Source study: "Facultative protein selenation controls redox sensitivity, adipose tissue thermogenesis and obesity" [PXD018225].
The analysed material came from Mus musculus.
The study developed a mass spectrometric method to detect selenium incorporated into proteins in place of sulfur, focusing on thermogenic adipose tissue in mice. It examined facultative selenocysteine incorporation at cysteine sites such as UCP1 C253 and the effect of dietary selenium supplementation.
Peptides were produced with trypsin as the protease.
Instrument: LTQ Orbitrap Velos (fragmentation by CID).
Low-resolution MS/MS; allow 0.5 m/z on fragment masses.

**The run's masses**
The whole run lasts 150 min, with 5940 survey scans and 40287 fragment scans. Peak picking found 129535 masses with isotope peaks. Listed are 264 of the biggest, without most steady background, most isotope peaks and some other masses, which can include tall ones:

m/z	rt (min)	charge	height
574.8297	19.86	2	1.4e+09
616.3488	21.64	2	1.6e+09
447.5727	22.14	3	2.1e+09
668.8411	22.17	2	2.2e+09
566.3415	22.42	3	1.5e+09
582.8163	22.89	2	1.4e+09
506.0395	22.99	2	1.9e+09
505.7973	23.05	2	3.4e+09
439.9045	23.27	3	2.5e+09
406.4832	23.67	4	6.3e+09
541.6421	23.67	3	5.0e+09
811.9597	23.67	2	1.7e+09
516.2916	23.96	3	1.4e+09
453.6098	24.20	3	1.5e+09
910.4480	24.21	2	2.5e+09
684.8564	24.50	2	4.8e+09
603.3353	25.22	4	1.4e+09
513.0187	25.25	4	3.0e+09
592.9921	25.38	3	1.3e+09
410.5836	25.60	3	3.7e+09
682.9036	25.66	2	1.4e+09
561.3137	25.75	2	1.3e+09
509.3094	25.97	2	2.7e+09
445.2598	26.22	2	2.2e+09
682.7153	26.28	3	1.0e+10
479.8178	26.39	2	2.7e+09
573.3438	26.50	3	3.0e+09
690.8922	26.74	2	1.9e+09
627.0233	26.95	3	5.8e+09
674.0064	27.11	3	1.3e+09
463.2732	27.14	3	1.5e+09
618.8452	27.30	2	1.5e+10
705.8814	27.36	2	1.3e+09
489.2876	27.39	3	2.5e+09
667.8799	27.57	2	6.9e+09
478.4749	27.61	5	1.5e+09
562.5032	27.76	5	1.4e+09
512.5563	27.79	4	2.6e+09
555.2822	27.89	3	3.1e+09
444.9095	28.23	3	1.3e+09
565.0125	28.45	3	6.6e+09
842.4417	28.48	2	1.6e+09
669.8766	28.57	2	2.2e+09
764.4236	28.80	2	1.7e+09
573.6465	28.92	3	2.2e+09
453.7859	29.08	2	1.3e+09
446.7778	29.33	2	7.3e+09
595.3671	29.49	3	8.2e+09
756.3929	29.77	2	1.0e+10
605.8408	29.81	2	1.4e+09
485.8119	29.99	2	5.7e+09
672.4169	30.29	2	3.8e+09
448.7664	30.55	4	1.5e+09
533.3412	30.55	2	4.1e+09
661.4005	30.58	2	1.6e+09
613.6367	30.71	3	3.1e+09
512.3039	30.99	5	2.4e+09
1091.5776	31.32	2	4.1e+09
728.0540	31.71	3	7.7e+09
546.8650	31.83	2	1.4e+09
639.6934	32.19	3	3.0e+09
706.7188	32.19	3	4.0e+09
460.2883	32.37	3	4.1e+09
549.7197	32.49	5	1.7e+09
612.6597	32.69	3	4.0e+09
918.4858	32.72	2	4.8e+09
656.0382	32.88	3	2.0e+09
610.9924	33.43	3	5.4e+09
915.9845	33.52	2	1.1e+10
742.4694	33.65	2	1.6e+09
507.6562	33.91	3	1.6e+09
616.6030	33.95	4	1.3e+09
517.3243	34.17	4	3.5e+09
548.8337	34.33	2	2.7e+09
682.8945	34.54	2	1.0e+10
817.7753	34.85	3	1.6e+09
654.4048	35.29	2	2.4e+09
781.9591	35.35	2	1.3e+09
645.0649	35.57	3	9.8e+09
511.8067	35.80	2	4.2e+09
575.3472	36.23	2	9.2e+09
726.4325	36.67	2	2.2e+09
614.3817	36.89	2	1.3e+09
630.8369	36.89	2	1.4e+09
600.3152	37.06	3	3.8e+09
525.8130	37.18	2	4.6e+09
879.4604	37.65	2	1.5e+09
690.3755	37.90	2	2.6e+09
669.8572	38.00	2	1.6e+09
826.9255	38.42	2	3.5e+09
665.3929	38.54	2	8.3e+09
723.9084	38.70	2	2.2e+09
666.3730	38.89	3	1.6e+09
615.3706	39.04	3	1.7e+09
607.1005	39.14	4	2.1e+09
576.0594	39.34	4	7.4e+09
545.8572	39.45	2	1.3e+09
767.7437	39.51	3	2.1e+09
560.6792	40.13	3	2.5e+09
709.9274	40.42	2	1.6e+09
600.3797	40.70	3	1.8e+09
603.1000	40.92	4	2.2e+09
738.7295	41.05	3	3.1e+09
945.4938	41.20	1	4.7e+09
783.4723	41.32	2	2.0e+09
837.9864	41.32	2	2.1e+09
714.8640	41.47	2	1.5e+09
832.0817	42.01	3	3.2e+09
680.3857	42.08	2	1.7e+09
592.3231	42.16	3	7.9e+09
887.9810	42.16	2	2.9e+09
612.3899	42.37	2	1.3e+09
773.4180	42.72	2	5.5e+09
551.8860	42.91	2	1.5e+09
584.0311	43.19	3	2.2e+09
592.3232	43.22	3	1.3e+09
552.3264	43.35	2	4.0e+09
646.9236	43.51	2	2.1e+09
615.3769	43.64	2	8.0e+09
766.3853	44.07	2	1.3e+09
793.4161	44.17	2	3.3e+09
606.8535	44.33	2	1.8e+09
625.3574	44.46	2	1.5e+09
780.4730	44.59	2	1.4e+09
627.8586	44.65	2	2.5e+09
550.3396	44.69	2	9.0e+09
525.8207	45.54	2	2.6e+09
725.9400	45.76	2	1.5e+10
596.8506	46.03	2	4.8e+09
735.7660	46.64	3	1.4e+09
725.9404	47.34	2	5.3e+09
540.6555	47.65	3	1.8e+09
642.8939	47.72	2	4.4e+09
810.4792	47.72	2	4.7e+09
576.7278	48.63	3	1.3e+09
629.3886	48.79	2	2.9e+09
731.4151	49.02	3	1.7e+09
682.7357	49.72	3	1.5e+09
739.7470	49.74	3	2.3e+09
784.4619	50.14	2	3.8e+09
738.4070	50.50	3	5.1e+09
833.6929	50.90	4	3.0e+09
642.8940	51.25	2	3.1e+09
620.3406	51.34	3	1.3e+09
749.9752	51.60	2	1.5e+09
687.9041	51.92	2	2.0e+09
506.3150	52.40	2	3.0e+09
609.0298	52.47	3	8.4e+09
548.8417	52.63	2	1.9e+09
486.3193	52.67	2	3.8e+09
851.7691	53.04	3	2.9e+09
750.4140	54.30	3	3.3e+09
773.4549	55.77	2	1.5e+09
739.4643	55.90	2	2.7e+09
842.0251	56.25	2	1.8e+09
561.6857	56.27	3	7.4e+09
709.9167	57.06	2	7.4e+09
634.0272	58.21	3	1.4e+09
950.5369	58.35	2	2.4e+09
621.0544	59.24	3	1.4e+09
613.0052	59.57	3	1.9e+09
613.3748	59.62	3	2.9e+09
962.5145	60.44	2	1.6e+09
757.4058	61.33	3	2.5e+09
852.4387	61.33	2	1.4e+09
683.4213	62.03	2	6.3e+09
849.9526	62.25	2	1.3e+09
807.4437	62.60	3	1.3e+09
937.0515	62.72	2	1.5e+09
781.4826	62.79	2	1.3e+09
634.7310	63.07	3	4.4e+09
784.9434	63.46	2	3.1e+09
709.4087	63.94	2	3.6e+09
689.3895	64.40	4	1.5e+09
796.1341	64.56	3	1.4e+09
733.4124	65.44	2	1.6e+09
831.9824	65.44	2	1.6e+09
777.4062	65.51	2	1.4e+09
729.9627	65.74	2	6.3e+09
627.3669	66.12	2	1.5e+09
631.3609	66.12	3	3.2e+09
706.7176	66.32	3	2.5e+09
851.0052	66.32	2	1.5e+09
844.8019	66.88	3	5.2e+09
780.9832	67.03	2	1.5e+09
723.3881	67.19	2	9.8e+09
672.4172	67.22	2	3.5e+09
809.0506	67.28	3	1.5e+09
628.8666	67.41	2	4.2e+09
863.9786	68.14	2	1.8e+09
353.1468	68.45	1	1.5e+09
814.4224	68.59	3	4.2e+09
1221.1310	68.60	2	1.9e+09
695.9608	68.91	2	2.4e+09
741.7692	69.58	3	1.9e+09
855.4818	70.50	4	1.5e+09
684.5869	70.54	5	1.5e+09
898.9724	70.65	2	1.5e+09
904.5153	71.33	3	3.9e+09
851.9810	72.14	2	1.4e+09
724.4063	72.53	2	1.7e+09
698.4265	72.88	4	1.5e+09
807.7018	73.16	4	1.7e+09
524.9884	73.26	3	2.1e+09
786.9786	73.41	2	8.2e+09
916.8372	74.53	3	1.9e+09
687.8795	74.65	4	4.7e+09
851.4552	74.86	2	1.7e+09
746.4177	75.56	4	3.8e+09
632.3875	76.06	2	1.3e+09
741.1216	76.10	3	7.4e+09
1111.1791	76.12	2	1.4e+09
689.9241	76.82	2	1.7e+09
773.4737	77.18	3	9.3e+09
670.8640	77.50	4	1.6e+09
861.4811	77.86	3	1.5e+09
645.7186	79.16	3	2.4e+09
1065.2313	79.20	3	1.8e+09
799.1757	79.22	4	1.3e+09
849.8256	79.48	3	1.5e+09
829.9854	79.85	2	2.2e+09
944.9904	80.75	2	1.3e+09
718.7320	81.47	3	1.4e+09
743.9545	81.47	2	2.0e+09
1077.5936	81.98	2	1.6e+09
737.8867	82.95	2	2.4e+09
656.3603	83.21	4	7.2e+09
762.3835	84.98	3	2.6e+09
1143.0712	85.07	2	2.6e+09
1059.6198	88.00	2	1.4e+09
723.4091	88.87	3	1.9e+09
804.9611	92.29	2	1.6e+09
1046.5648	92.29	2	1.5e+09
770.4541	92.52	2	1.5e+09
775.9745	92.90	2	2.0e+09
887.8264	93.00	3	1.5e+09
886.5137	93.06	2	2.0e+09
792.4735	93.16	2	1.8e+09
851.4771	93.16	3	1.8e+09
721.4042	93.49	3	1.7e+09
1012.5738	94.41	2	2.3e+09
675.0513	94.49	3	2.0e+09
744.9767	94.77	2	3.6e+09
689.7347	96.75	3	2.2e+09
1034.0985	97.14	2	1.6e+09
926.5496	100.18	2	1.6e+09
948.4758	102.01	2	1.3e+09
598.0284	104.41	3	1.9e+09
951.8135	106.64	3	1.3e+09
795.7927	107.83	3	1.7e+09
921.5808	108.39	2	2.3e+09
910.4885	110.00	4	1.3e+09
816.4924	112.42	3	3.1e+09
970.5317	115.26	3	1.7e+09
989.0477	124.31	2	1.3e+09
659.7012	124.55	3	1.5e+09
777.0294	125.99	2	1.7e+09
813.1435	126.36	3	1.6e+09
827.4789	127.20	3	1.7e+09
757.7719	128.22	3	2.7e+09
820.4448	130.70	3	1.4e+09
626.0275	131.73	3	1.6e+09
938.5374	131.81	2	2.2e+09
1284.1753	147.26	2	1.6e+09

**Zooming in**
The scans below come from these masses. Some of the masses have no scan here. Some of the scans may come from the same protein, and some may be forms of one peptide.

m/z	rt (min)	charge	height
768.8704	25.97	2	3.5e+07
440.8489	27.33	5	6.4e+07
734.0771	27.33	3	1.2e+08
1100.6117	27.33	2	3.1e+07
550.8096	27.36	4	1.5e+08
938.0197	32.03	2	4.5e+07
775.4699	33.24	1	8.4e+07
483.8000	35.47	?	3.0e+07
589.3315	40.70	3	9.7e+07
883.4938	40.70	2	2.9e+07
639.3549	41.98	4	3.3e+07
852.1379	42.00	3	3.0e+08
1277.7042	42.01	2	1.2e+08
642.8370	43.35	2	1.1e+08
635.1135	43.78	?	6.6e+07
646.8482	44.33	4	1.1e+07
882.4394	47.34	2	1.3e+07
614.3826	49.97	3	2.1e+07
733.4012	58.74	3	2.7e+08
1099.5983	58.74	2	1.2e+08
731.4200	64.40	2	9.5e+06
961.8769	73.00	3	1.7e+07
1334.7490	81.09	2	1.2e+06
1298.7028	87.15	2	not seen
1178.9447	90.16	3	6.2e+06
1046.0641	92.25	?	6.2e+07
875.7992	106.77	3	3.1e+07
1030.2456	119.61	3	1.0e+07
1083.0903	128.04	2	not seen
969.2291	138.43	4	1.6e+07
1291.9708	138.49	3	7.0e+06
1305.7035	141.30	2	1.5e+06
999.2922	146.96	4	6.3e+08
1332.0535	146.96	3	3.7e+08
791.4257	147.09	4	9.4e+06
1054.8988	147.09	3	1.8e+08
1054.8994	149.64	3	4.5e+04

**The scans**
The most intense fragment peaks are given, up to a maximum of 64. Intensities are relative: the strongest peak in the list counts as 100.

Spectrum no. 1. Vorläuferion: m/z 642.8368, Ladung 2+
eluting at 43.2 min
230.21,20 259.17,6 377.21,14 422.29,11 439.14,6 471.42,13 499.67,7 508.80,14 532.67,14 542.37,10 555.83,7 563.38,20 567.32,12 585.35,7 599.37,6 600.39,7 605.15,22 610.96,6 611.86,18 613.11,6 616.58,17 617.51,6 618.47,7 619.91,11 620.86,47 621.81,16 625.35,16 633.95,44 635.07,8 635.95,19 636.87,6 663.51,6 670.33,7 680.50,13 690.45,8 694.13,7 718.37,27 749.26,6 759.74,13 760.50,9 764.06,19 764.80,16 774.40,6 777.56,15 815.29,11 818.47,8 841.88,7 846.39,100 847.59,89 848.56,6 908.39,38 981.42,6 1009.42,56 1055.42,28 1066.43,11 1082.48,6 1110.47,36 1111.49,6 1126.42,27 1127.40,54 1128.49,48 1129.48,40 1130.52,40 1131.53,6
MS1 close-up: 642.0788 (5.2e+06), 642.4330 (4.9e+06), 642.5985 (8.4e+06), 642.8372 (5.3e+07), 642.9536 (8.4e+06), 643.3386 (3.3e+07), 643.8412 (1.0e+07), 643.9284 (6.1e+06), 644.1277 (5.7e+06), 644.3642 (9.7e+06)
Marked peaks: 259.17 y2-NH3, 377.21 b1, 439.14 y3, 567.32 y4, 605.15 b2, 633.95 precursor-H2O^2, 690.45 a3, 718.37 b3, 846.39 b4, 908.39 y6, 981.42 a5, 1009.42 b5, 1082.48 a6, 1110.47 b6, 1111.49 b6 iso1
Putative peptide: (+229.16)-FC(+125.05)LQYTR - very strong
Source protein: Eukaryotic translation initiation factor 3 subunit A (Eif3a, P23116)

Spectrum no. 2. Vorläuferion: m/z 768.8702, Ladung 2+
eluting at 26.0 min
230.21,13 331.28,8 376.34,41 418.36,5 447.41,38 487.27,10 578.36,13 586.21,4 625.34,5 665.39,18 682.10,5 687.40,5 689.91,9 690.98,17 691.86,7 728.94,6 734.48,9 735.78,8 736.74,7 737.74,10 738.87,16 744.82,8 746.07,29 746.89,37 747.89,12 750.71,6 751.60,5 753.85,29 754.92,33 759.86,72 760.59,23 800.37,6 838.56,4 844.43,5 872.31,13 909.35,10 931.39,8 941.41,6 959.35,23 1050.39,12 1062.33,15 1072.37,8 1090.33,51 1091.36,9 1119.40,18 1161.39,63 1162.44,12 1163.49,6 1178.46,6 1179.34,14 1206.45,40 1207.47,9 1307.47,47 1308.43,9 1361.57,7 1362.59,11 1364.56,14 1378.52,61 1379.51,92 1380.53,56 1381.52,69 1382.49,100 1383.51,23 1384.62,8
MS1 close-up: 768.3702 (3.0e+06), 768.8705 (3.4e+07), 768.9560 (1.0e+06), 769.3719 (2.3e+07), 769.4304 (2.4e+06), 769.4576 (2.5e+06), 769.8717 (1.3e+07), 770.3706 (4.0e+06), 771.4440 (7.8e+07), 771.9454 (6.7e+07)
Marked peaks: none
Putative peptide: unidentified

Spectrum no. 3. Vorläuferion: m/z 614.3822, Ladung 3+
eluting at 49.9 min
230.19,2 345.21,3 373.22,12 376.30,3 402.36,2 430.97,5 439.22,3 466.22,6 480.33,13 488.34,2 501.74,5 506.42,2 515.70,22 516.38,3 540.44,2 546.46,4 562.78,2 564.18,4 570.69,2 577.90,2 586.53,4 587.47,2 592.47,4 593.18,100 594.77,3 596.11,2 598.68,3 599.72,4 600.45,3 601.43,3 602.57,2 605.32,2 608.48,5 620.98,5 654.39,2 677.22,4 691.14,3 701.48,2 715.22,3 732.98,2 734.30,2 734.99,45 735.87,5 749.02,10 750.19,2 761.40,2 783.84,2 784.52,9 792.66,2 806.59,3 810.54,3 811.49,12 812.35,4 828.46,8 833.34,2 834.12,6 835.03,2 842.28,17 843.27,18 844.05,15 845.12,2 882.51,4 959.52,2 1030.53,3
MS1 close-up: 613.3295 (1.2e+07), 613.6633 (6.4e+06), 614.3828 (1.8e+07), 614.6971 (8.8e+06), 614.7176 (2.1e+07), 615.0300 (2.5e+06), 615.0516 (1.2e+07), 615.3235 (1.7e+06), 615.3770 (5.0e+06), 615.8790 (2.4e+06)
Marked peaks: 345.21 b1, 373.22 y3, 480.33 b5^2, 515.70 b6^2, 601.43 y5, 620.98 b8^2, 734.99 b10^2, 749.02 y12^2, 784.52 b11^2, 811.49 y7, 812.35 y7 iso1, 834.12 b12^2, 882.51 y8, 959.52 b5, 1030.53 b6
Putative peptide: (+229.16)-N(+0.98)K(+229.16)TGVAPIIDVVR - very strong
Source protein: Large ribosomal subunit protein uL15 (Rpl27a, P14115)

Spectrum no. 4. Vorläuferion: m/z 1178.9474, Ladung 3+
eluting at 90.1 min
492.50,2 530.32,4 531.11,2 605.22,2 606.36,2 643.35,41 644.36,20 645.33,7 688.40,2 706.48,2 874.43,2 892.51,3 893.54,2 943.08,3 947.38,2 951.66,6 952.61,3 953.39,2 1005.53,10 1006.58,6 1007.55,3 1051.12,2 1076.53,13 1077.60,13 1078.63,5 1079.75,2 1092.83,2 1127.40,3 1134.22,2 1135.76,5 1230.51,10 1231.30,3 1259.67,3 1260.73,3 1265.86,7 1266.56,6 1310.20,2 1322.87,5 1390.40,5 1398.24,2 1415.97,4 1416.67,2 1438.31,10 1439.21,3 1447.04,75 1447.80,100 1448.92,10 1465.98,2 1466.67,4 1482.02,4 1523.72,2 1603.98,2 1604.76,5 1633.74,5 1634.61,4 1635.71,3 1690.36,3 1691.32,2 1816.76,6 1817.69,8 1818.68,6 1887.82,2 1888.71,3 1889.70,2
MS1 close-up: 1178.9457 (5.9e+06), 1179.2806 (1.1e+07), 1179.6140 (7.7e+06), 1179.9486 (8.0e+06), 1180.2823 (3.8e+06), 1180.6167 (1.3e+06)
Marked peaks: 643.35 y5, 644.36 y5 iso1, 706.48 b4, 892.51 b5, 893.54 b5 iso1, 951.66 y14^2, 1005.53 b6, 1006.58 b6 iso1, 1076.53 b7, 1230.51 y19^2, 1260.73 b9, 1265.86 y20^2, 1447.04 b21^2, 1603.98 y25^2, 1633.74 b12, 1634.61 b12 iso1
Putative peptide: (+229.16)-VYLTWLAPSEEDQATQETQK(+229.16)DPREEL - strong
Source protein: Beta-1,3-glucosyltransferase (B3glct, Q8BHT6)

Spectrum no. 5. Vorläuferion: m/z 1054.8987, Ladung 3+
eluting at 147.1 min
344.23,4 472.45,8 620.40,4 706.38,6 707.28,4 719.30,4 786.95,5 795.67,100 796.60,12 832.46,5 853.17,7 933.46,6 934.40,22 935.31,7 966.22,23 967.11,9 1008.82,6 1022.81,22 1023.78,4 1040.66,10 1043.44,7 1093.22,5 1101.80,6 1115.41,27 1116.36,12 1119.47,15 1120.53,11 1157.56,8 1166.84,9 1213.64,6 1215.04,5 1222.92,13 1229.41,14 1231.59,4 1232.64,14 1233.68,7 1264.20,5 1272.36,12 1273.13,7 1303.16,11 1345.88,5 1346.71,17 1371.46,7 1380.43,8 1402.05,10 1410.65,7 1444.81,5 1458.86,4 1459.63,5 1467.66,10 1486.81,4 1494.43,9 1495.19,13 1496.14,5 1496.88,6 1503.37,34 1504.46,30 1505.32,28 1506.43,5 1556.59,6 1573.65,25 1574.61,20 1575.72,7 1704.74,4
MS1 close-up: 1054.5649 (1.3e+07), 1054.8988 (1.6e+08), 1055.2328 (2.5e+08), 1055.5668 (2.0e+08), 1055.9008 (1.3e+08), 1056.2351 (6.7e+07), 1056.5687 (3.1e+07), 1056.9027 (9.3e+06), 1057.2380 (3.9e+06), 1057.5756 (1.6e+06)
Marked peaks: 344.23 b1, 620.40 y5, 706.38 b4, 719.30 y6, 795.67 y11^2, 832.46 y7, 853.17 y12^2, 933.46 y8, 934.40 b5, 935.31 b5 iso1, 966.22 b12^2, 1022.81 b13^2, 1119.47 y9, 1120.53 y9 iso1, 1157.56 b15-NH3^2 or b15-H2O^2, 1222.92 b16^2, 1229.41 y18^2, 1231.59 b8, 1232.64 y10, 1233.68 y10 iso1, 1272.36 b17^2, 1303.16 y19^2, 1380.43 b19^2, 1458.86 b10, 1495.19 b21^2, 1573.65 b11, 1574.61 b11 iso1, 1704.74 y12
Putative peptide: (+229.16)-NQSFC(+125.05)PTVNLDK(+229.16)LWTLVSEQTR - very strong
Source protein: Large ribosomal subunit protein uL15 (Rpl27a, P14115)

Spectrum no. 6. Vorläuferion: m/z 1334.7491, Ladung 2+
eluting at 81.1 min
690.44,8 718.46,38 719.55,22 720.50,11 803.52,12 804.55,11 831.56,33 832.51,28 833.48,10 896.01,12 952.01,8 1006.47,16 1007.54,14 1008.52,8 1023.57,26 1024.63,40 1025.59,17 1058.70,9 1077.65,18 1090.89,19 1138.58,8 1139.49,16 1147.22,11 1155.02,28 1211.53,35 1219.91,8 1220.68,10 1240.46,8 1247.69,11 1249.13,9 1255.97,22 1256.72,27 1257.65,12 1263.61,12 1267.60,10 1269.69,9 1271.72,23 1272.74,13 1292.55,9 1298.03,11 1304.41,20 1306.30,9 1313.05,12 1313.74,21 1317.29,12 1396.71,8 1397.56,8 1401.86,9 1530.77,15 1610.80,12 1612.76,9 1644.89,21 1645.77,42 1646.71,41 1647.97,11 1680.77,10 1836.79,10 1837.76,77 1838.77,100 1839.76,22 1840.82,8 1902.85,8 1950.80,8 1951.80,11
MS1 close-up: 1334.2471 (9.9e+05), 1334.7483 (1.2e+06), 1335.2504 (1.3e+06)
Marked peaks: 690.44 a2, 718.46 b2, 719.55 b2 iso1, 803.52 a3, 831.56 b3, 1006.47 y6-NH3, 1023.57 y6, 1024.63 b13^2, 1138.58 y7, 1267.60 y8, 1271.72 b7, 1272.74 b7 iso1, 1396.71 y9, 1397.56 y9 iso1, 1610.80 y11, 1644.89 b10, 1836.79 y13
Putative peptide: (+229.16)-MK(+229.16)IPETLEEDQQFMLK(+229.16) picked at isotope +1 - very strong
Source protein: Translocation protein SEC63 homolog (Sec63, Q8VHE0)

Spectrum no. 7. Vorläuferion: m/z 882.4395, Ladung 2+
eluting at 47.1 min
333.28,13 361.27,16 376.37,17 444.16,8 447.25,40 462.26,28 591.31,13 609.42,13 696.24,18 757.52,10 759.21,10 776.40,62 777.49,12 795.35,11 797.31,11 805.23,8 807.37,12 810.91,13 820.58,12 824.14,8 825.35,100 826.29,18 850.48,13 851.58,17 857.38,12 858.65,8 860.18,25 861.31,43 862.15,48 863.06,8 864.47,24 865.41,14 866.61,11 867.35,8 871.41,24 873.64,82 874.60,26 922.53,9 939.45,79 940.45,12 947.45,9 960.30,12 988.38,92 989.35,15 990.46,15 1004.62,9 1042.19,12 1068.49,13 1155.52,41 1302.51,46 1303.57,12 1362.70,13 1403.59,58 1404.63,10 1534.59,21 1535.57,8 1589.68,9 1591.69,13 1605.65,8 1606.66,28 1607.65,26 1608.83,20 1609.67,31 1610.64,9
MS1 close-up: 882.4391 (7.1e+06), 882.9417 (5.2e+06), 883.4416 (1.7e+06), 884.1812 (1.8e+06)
Marked peaks: 333.28 a1, 361.27 b1, 444.16 b2-H2O, 462.26 b2, 591.31 b3-H2O, 609.42 b3, 696.24 b4, 776.40 y6, 777.49 y6 iso1, 797.31 a5, 807.37 b5-H2O, 825.35 b5, 826.29 b5 iso1, 873.64 precursor-H2O^2, 939.45 y7, 940.45 y7 iso1, 988.38 b6, 989.35 b6 iso1, 1068.49 y8, 1155.52 y9, 1302.51 y10, 1303.57 y10 iso1, 1362.70 b9, 1403.59 y11, 1404.63 y11 iso1, 1589.68 b11
Putative peptide: (+229.16)-MTFSEYPYNNLR - very strong
Source protein: Cyclin-dependent kinase 11B (Cdk11b, P24788)

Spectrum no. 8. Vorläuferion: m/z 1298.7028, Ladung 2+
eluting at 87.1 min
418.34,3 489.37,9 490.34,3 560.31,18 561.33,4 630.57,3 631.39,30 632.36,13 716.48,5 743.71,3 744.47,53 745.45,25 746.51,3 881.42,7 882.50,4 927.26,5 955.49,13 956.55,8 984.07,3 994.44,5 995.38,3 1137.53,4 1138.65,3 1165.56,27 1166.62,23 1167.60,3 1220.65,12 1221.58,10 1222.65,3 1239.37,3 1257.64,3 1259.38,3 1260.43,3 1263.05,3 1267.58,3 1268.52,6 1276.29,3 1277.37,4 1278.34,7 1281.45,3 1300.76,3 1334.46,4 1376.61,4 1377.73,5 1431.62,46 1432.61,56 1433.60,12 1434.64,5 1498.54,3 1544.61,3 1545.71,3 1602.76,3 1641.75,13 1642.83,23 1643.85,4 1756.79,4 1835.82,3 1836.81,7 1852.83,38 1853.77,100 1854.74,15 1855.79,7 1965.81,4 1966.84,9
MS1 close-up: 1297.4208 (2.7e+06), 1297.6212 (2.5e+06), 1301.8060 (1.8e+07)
Marked peaks: 418.34 b2, 489.37 b3, 560.31 b4, 561.33 b4 iso1, 631.39 b5, 632.36 b5 iso1, 744.47 b6, 745.45 b6 iso1, 881.42 y4, 882.50 y4 iso1, 955.49 b8, 956.55 b8 iso1, 994.44 y5, 995.38 y5 iso1, 1165.56 b10, 1166.62 b10 iso1, 1220.65 y7, 1221.58 y7 iso1, 1334.46 y8, 1376.61 b12, 1431.62 y9, 1544.61 y10, 1545.71 y10 iso1, 1602.76 b14, 1641.75 y11, 1835.82 y13-NH3, 1852.83 y13, 1965.81 y14
Putative peptide: (+229.16)-STAAALPNPIPNPEIC(+125.05)YNK(+229.16) - very strong
Source protein: Aldehyde dehydrogenase X, mitochondrial (Aldh1b1, Q9CZS1)

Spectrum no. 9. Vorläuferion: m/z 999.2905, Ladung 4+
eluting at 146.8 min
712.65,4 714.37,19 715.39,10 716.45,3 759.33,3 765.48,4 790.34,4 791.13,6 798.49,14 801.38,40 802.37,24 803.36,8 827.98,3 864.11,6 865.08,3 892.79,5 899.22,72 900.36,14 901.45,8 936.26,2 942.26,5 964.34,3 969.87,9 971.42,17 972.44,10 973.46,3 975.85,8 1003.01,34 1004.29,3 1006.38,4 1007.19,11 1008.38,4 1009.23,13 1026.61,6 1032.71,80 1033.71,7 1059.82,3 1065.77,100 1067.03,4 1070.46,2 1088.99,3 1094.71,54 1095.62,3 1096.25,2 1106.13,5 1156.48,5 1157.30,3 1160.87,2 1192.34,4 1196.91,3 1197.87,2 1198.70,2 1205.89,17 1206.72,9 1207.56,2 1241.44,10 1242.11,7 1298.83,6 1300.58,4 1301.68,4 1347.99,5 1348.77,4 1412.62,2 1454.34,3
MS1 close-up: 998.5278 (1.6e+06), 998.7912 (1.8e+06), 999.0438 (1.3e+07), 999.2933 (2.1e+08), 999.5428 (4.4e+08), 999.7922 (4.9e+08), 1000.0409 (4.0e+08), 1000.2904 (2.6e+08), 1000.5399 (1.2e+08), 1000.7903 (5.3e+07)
Marked peaks: 714.37 y5, 715.39 y5 iso1, 801.38 y6, 802.37 y6 iso1, 971.42 y8, 972.44 y8 iso1, 1070.46 y9, 1205.89 b18^2, 1241.44 b19^2, 1300.58 y11, 1301.68 y11 iso1
Putative peptide: (+229.16)-LK(+229.16)PPFPADVGVFGC(+125.05)PTTVANVETVAVSPTIC(+125.05)R - strong
Source protein: NADH dehydrogenase [ubiquinone] flavoprotein 1, mitochondrial (Ndufv1, Q91YT0)

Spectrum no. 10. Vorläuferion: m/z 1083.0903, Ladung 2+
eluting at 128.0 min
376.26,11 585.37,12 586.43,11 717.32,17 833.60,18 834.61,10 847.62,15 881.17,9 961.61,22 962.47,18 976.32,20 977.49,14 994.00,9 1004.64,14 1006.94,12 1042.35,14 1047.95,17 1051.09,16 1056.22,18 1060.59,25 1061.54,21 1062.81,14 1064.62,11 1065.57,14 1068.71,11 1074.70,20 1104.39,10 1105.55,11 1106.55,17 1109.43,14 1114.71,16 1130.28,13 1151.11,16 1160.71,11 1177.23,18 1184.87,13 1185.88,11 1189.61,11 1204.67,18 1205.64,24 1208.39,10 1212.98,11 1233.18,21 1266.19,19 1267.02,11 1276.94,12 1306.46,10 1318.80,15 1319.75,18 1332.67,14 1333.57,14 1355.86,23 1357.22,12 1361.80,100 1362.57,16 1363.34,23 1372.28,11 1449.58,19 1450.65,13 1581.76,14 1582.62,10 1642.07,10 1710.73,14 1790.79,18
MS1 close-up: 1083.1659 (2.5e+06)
Marked peaks: 376.26 y1, 585.37 b3, 833.60 y5, 834.61 y5 iso1, 847.62 b5, 961.61 y6, 976.32 b6, 977.49 b6 iso1, 1060.59 y7, 1061.54 y7 iso1, 1105.55 b7, 1189.61 y8, 1204.67 b8, 1318.80 y9, 1332.67 b9, 1333.57 b9 iso1, 1449.58 y10, 1450.65 y10 iso1
Putative peptide: (+229.16)-LLEMMEEVQSLQEK(+229.16) - very strong
Source protein: Myotubularin-related protein 12 (Mtmr12, Q80TA6)

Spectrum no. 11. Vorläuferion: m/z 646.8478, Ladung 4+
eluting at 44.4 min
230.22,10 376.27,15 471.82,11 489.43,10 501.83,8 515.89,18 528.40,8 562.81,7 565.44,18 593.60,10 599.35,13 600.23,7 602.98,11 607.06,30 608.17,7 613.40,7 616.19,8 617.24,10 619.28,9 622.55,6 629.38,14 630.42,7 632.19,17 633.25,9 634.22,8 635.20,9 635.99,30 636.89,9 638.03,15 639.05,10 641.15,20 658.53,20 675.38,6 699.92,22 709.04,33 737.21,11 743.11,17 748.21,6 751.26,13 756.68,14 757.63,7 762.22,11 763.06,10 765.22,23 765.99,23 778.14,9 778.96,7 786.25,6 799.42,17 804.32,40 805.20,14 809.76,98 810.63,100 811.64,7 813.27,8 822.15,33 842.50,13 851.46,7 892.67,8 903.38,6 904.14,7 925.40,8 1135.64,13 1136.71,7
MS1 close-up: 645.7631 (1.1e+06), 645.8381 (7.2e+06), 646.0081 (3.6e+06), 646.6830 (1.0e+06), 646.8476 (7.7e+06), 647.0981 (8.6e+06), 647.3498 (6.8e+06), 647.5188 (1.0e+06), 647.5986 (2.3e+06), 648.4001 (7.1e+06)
Marked peaks: 471.82 y6^2, 515.89 b5^2, 528.40 y7^2, 565.44 b6^2, 599.35 y4-NH3, 600.23 y4-NH3 iso1, 616.19 y4, 635.20 y9^2, 658.53 b8^2, 699.92 y10^2 or b9-H2O^2, 709.04 b9^2, 778.14 y12^2, 804.32 b16^3, 822.15 b11^2, 842.50 y13^2, 903.38 b12^2, 925.40 y6-NH3
Putative peptide: (+229.16)-EQGK(+229.16)EVGETLLYYGC(+125.05)RR - very strong
Source protein: NADPH--cytochrome P450 reductase (Por, P37040)

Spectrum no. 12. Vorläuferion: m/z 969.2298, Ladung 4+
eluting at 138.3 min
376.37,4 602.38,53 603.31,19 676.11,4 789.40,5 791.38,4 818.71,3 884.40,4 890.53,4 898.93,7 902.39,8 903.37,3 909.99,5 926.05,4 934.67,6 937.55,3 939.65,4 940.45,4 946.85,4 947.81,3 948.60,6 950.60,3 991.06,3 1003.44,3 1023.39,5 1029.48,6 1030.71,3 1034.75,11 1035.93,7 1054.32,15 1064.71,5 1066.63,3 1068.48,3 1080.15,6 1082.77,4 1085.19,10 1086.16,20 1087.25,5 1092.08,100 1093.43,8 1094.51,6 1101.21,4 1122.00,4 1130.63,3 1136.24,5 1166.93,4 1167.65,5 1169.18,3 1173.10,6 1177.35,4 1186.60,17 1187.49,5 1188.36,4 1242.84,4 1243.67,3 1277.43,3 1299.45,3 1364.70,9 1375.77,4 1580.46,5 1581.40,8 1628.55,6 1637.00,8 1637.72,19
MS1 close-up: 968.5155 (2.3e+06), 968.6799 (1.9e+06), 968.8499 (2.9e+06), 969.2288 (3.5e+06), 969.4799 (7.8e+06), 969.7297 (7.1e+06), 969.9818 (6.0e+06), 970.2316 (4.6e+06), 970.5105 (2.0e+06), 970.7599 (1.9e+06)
Marked peaks: 376.37 y1, 602.38 y3, 603.31 y3 iso1, 676.11 b6, 789.40 b7, 902.39 b8, 903.37 b8 iso1, 1003.44 b9, 1054.32 y16^2, 1580.46 b28^2, 1637.00 b29^2, 1637.72 b15-NH3
Putative peptide: C(+125.05)GDGAFLLTTTPRPVIVEPMEQFDDEDGLPEK(+229.16) - strong
Source protein: Paraspeckle component 1 (Pspc1, Q8R326)

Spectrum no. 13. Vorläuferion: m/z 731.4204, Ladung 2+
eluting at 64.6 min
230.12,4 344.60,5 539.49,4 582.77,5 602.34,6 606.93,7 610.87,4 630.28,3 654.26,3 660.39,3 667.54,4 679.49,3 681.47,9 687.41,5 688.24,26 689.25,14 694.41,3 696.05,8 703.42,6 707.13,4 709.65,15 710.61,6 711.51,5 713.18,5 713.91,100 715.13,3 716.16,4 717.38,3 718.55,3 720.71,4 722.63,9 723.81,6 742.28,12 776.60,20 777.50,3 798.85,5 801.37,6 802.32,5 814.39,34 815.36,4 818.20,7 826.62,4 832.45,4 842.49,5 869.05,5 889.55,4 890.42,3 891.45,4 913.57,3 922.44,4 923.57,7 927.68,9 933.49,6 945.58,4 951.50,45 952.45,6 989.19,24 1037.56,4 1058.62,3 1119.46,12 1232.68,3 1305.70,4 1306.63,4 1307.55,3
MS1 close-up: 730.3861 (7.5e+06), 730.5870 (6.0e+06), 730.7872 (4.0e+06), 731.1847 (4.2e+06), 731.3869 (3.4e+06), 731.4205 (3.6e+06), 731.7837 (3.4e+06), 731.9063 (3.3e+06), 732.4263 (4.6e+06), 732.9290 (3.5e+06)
Against scan 5, the neutral mass is about 1700.85 Da lighter. The peaks in common include that scan's y7, y8 and y9.
Marked peaks: 630.28 b3, 722.63 precursor-H2O^2, 814.39 y7-H2O or a5, 832.45 y7, 842.49 b5, 933.49 y8, 1058.62 b7, 1119.46 y9
Putative peptide: (+229.16)-LWTLVSEQTR - strong
Source protein: Large ribosomal subunit protein uL15 (Rpl27a, P14115)

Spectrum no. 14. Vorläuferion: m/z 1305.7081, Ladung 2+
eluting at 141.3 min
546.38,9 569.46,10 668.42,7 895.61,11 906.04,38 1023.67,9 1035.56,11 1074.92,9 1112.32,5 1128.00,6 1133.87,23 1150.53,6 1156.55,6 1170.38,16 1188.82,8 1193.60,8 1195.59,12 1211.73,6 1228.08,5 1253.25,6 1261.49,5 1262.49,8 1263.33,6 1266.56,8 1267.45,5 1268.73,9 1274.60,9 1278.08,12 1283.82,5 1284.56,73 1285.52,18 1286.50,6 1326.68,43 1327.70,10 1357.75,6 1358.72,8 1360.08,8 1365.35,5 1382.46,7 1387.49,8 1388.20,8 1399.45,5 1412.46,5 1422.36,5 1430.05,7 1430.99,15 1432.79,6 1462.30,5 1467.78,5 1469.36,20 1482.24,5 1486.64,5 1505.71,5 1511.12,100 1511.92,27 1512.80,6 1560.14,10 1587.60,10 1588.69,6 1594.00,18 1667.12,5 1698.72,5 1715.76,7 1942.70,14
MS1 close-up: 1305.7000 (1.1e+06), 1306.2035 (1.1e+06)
Marked peaks: 569.46 b3, 668.42 b4, 895.61 b6, 906.04 y16-H2O^2, 1023.67 b7, 1170.38 y10-NH3, 1193.60 b9-H2O, 1211.73 b9, 1266.56 y11-H2O, 1267.45 y11-H2O iso1, 1284.56 y11, 1285.52 y11 iso1, 1326.68 b10, 1327.70 b10 iso1, 1382.46 y12-NH3, 1399.45 y12, 1486.64 y13, 1587.60 y14, 1588.69 y14 iso1, 1942.70 y17
Putative peptide: (+229.16)-LLLVNLQTSDPEYNMVASAFR - strong
Source protein: Protein mono-ADP-ribosyltransferase PARP14 (Parp14, Q2EMV9)

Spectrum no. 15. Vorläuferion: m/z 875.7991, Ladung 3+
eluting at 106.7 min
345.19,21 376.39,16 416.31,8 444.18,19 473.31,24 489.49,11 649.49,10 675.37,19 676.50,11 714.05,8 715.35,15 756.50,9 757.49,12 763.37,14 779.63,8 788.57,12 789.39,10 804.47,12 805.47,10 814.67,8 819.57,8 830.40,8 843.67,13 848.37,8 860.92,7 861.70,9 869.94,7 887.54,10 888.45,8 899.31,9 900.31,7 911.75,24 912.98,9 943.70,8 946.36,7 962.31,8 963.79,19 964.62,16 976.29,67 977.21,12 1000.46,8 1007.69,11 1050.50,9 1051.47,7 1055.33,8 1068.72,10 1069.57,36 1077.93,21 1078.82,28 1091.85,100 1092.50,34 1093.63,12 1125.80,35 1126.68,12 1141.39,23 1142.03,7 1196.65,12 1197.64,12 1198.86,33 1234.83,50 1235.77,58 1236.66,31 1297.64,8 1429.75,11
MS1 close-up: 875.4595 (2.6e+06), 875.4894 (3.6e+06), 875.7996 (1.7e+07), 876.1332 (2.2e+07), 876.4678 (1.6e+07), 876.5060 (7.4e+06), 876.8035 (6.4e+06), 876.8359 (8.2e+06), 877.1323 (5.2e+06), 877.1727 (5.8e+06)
Marked peaks: none
Putative peptide: no confident match

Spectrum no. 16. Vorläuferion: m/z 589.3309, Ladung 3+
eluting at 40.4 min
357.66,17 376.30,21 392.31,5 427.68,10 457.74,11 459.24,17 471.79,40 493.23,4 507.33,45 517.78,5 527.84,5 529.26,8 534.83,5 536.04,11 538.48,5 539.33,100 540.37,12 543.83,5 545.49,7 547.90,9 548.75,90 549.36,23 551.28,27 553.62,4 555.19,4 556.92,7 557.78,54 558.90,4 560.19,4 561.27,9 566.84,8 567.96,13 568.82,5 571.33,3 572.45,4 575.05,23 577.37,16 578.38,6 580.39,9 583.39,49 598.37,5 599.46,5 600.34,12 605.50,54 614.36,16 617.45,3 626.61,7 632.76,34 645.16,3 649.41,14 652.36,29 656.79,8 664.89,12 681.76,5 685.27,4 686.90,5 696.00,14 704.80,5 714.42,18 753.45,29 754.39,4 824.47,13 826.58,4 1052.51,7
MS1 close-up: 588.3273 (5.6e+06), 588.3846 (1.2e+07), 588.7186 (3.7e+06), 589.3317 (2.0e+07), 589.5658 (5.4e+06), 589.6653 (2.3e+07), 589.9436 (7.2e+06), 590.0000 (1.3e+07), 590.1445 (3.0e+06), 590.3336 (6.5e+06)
Marked peaks: 357.66 b4^2, 376.30 y1, 471.79 b5^2, 507.33 b6^2, 539.33 y2, 540.37 y2 iso1, 548.75 b7-H2O^2, 549.36 a3, 557.78 b7^2, 577.37 b3, 578.38 b3 iso1, 583.39 precursor-H2O^3, 605.50 b8-H2O^2, 614.36 b8^2, 652.36 y3, 696.00 b9^2, 714.42 b4, 753.45 y4, 754.39 y4 iso1, 824.47 y5, 1052.51 y6
Putative peptide: (+229.16)-TFVHC(+125.05)ATIYK(+229.16) - very strong
Source protein: Mitochondrial Rho GTPase 2 (Rhot2, Q8JZN7)

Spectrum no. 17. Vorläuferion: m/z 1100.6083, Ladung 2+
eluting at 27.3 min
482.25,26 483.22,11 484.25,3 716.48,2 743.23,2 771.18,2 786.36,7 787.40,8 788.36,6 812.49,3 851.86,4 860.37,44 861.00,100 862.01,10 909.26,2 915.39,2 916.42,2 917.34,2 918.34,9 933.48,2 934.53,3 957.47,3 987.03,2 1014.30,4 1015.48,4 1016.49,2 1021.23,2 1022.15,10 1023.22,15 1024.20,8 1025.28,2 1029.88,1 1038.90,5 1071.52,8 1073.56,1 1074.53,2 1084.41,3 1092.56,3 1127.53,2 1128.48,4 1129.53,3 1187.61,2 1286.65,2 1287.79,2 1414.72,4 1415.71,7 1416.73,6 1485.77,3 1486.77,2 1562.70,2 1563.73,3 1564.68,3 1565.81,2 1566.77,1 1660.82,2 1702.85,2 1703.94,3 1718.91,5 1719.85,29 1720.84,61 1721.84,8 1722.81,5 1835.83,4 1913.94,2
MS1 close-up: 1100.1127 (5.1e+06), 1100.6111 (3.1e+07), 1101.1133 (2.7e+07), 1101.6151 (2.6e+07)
Marked peaks: 482.25 b2, 483.22 b2 iso1, 786.36 y7, 860.37 y13^2, 915.39 y8, 1073.56 b5, 1127.53 y10, 1414.72 b8, 1718.91 y13
Putative peptide: (+229.16)-HDPHK(+229.16)LVEGC(+125.05)LVGGR - very strong
Source protein: NADH dehydrogenase [ubiquinone] flavoprotein 1, mitochondrial (Ndufv1, Q91YT0)

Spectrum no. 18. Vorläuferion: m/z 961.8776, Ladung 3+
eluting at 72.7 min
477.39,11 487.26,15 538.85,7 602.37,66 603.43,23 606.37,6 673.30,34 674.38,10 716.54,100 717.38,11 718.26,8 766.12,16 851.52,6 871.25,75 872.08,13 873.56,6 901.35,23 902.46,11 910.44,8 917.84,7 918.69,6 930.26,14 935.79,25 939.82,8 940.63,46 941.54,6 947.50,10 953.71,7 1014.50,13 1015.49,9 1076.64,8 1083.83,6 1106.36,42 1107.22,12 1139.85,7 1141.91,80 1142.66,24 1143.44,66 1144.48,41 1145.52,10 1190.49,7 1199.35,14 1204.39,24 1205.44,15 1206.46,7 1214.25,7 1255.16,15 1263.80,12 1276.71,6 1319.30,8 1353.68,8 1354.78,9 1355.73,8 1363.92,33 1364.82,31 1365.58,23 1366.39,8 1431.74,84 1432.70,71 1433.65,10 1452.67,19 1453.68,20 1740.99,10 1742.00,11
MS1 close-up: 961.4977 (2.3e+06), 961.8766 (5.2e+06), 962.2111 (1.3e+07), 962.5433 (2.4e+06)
Marked peaks: 477.39 y2, 487.26 b2, 538.85 y5^2, 602.37 b3, 603.43 b3 iso1, 606.37 y3, 673.30 b4, 674.38 b4 iso1, 716.54 y8^2, 766.12 y9^2, 871.25 y11^2, 901.35 b6, 902.46 b6 iso1, 935.79 y12^2, 1014.50 b7, 1015.49 b7 iso1, 1076.64 y5, 1106.36 y15^2, 1139.85 b16^2, 1141.91 y16^2, 1143.44 b8, 1144.48 b8 iso1, 1199.35 y17^2, 1204.39 b17^2, 1263.80 y18^2, 1353.68 b10, 1354.78 b10 iso1, 1431.74 y8, 1432.70 y8 iso1, 1452.67 b11, 1453.68 b11 iso1, 1740.99 y11, 1742.00 y11 iso1
Putative peptide: (+229.16)-QEDAPMIEPLVPEEK(+229.16)LETK(+229.16) - very strong
Source protein: Isoform 7 of Band 4.1-like protein 3 (Epb41l3, Q9WV92-7)

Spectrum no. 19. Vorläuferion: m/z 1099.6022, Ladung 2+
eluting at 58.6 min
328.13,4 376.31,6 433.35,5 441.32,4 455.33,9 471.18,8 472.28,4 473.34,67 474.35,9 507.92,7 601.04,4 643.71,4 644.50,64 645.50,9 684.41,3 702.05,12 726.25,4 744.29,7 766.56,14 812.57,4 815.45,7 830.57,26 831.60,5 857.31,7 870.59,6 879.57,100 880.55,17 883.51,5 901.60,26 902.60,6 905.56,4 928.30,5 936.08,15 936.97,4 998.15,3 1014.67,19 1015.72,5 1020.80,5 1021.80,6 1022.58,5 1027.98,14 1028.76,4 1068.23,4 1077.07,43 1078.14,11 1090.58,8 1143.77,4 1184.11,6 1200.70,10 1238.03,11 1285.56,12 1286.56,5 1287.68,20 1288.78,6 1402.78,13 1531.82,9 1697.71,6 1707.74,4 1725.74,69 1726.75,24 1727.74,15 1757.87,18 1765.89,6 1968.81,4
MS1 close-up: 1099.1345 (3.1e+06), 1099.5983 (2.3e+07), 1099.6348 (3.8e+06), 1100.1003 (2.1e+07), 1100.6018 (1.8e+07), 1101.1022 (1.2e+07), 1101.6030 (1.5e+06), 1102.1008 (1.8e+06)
Marked peaks: 328.13 b2, 376.31 y1, 441.32 b3, 455.33 y2-H2O, 473.34 y2, 474.35 y2 iso1, 601.04 y7^2, 644.50 y8^2, 702.05 y9^2, 766.56 y10^2, 812.57 y3-H2O, 830.57 y3, 831.60 y3 iso1, 870.59 y12-H2O^2, 879.57 y12^2, 883.51 y4-H2O, 901.60 y4, 902.60 y4 iso1, 936.08 y13^2, 1014.67 y5, 1015.72 y5 iso1, 1090.58 precursor-H2O^2, 1143.77 y6, 1200.70 y7, 1287.68 y8, 1288.78 y8 iso1, 1402.78 y9, 1531.82 y10, 1707.74 b13-H2O, 1725.74 b13, 1726.75 b13 iso1, 1757.87 y12
Putative peptide: C(+125.05)VLPEEDSGELAK(+229.16)PK(+229.16) - very strong
Source protein: Serine-threonine kinase receptor-associated protein (Strap, Q9Z1Z2)

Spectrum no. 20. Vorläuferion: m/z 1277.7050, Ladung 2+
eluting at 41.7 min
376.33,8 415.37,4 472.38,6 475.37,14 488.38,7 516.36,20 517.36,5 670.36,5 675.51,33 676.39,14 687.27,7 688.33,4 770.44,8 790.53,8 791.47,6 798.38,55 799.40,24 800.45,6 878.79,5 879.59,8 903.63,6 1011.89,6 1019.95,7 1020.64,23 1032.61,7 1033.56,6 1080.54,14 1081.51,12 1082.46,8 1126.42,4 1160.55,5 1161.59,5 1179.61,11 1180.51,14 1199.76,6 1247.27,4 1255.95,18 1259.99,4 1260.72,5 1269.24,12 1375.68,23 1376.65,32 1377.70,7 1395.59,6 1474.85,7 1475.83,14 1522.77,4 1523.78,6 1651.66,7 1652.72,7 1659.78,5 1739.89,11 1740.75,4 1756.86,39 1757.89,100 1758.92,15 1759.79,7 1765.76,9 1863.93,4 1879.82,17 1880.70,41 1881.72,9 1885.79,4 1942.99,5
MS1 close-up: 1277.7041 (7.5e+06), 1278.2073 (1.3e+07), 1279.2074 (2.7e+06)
Marked peaks: 376.33 y1, 415.37 b3, 475.37 y2, 488.38 a4, 516.36 b4, 517.36 b4 iso1, 670.36 b6, 675.51 y4, 676.39 y4 iso1, 770.44 a7, 790.53 y5, 798.38 b7, 799.40 b7 iso1, 903.63 y6, 1019.95 y17^2, 1032.61 y7, 1080.54 b10, 1081.51 b10 iso1, 1160.55 y8, 1179.61 b11, 1375.68 y10, 1376.65 b13-H2O, 1474.85 y11, 1522.77 b14, 1651.66 b15, 1652.72 b15 iso1, 1659.78 y13, 1739.89 y14-NH3, 1740.75 y14-NH3 iso1, 1756.86 y14, 1879.82 b17
Putative peptide: (+229.16)-GAGTPGQPGQVSQQELDTVVK(+229.16) - very strong
Source protein: Protein ERGIC-53 (Lman1, Q9D0F3)

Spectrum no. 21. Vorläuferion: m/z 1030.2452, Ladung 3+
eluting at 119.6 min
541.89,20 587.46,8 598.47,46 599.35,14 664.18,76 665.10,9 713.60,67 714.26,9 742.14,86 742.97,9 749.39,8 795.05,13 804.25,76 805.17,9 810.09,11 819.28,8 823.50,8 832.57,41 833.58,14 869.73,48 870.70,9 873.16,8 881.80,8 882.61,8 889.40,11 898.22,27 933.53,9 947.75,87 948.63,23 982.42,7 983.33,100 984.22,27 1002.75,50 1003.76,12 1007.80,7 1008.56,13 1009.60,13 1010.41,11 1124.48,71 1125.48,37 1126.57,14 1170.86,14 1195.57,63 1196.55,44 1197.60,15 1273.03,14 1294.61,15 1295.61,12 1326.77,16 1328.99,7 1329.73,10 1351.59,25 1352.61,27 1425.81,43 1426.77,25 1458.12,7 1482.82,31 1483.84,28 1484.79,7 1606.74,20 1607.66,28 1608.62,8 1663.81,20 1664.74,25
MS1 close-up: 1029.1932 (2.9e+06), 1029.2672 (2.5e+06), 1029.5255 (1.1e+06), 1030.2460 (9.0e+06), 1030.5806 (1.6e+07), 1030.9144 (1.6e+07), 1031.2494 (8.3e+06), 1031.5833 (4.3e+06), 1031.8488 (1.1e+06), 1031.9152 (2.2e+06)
Marked peaks: 541.89 b6^2, 587.46 b1, 598.47 b7^2 or y10^2, 664.18 b8^2, 713.60 b9^2, 742.14 b10^2, 749.39 y6, 795.05 y15-H2O^2, 804.25 y15^2, 810.09 b12-H2O^2, 819.28 b12^2, 823.50 y16-H2O^2, 832.57 y16^2, 869.73 b13^2, 881.80 y17^2, 889.40 b14-NH3^2 or b14-H2O^2, 898.22 b14^2, 947.75 b15^2 or y18^2, 983.33 b16^2, 1124.48 y9, 1125.48 y9 iso1, 1170.86 b19^2, 1195.57 y10, 1196.55 y10 iso1, 1273.03 b21^2, 1294.61 y11, 1295.61 y11 iso1, 1326.77 b8, 1329.73 b22^2, 1351.59 y12, 1425.81 b9, 1426.77 b9 iso1, 1458.12 b24^2, 1482.82 b10, 1483.84 b10 iso1, 1606.74 y15, 1663.81 y16, 1664.74 y16 iso1
Putative peptide: (+229.16)-K(+229.16)PTTPVIMVGPGTGVAPFMGFIQER - very strong
Source protein: NADPH--cytochrome P450 reductase (Por, P37040)

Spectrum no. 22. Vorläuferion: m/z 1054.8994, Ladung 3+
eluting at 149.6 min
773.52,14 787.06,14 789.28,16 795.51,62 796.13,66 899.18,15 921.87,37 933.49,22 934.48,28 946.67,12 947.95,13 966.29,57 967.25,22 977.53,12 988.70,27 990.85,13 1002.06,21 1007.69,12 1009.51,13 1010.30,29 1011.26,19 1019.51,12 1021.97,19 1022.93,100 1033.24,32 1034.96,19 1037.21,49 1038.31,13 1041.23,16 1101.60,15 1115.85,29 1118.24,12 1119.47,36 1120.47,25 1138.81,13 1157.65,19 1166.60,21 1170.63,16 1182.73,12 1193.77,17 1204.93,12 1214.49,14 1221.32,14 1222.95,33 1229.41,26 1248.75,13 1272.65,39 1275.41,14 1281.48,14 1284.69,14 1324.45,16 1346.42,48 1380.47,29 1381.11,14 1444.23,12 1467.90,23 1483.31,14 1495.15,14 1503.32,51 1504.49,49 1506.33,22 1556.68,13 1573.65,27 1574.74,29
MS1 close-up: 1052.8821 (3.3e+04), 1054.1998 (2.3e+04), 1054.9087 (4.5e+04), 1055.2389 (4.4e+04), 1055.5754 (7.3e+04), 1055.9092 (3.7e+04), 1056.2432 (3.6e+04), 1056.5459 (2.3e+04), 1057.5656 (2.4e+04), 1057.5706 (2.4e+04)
The same precursor as scan 5, but 3 min later. Shared peaks include that scan's b13^2, b16^2, b17^2, b19^2, y8, y9, y11^2 and y18^2.
Marked peaks: 795.51 y11^2, 933.49 y8, 934.48 b5, 966.29 b12^2 or y14^2, 1022.93 b13^2, 1119.47 y9, 1120.47 y9 iso1, 1222.95 b16^2, 1229.41 y18^2, 1272.65 b17^2, 1346.42 y20^2, 1380.47 b19^2, 1444.23 b20^2, 1573.65 b11, 1574.74 b11 iso1
Putative peptide: (+229.16)-NQSFC(+125.05)PTVNLDK(+229.16)LWTLVSEQTR - very strong
Source protein: Large ribosomal subunit protein uL15 (Rpl27a, P14115)

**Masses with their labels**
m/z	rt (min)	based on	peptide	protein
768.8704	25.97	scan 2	unlabelled	-
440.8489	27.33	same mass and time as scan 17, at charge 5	(+229.16)-HDPHK(+229.16)LVEGC(+125.05)LVGGR	Ndufv1
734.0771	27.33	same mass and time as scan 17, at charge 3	(+229.16)-HDPHK(+229.16)LVEGC(+125.05)LVGGR	Ndufv1
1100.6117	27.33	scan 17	(+229.16)-HDPHK(+229.16)LVEGC(+125.05)LVGGR	Ndufv1
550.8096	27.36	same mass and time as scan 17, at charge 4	(+229.16)-HDPHK(+229.16)LVEGC(+125.05)LVGGR	Ndufv1
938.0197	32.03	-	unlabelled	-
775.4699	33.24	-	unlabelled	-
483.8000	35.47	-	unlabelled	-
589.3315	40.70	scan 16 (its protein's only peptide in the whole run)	(+229.16)-TFVHC(+125.05)ATIYK(+229.16)	Rhot2 (rests on one peptide)
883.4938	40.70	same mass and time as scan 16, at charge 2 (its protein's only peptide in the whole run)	(+229.16)-TFVHC(+125.05)ATIYK(+229.16)	Rhot2 (rests on one peptide)
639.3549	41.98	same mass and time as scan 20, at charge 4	(+229.16)-GAGTPGQPGQVSQQELDTVVK(+229.16)	Lman1
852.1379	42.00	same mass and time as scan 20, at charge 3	(+229.16)-GAGTPGQPGQVSQQELDTVVK(+229.16)	Lman1
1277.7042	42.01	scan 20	(+229.16)-GAGTPGQPGQVSQQELDTVVK(+229.16)	Lman1
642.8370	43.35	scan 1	(+229.16)-FC(+125.05)LQYTR	Eif3a
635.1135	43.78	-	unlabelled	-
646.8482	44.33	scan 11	(+229.16)-EQGK(+229.16)EVGETLLYYGC(+125.05)RR	Por
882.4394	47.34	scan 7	(+229.16)-MTFSEYPYNNLR	Cdk11b
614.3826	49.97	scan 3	(+229.16)-N(+0.98)K(+229.16)TGVAPIIDVVR	Rpl27a
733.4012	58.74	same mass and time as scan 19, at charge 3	C(+125.05)VLPEEDSGELAK(+229.16)PK(+229.16)	Strap
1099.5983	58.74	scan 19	C(+125.05)VLPEEDSGELAK(+229.16)PK(+229.16)	Strap
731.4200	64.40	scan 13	(+229.16)-LWTLVSEQTR	Rpl27a
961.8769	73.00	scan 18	(+229.16)-QEDAPMIEPLVPEEK(+229.16)LETK(+229.16)	Epb41l3
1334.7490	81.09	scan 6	(+229.16)-MK(+229.16)IPETLEEDQQFMLK(+229.16) picked at isotope +1	Sec63
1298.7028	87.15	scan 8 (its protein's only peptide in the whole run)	(+229.16)-STAAALPNPIPNPEIC(+125.05)YNK(+229.16)	Aldh1b1 (rests on one peptide)
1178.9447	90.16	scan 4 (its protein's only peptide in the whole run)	(+229.16)-VYLTWLAPSEEDQATQETQK(+229.16)DPREEL	B3glct (rests on one peptide)
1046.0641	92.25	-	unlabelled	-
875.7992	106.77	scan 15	unlabelled	-
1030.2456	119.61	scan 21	(+229.16)-K(+229.16)PTTPVIMVGPGTGVAPFMGFIQER	Por
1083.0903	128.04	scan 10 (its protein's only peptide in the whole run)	(+229.16)-LLEMMEEVQSLQEK(+229.16)	Mtmr12 (rests on one peptide)
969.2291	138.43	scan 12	C(+125.05)GDGAFLLTTTPRPVIVEPMEQFDDEDGLPEK(+229.16)	Pspc1
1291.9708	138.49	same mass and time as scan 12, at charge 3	C(+125.05)GDGAFLLTTTPRPVIVEPMEQFDDEDGLPEK(+229.16)	Pspc1
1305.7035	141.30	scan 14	(+229.16)-LLLVNLQTSDPEYNMVASAFR	Parp14
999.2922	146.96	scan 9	(+229.16)-LK(+229.16)PPFPADVGVFGC(+125.05)PTTVANVETVAVSPTIC(+125.05)R	Ndufv1
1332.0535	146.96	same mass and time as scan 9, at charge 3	(+229.16)-LK(+229.16)PPFPADVGVFGC(+125.05)PTTVANVETVAVSPTIC(+125.05)R	Ndufv1
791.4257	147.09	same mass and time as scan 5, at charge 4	(+229.16)-NQSFC(+125.05)PTVNLDK(+229.16)LWTLVSEQTR	Rpl27a
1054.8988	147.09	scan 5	(+229.16)-NQSFC(+125.05)PTVNLDK(+229.16)LWTLVSEQTR	Rpl27a
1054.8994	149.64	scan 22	(+229.16)-NQSFC(+125.05)PTVNLDK(+229.16)LWTLVSEQTR	Rpl27a

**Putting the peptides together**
- Scans 3, 5, 13 and 22: 3 peptides of Large ribosomal subunit protein uL15 (Rpl27a, P14115). These scans cover residues 66-87 and 93-105 of its 148 residues.
- Scans 9 and 17: 2 peptides of NADH dehydrogenase [ubiquinone] flavoprotein 1, mitochondrial (Ndufv1, Q91YT0). These scans cover residues 133-147 and 225-256 of its 464 residues.
- Scans 11 and 21: 2 peptides of NADPH--cytochrome P450 reductase (Por, P37040). These scans cover residues 523-547 and 552-568 of its 678 residues.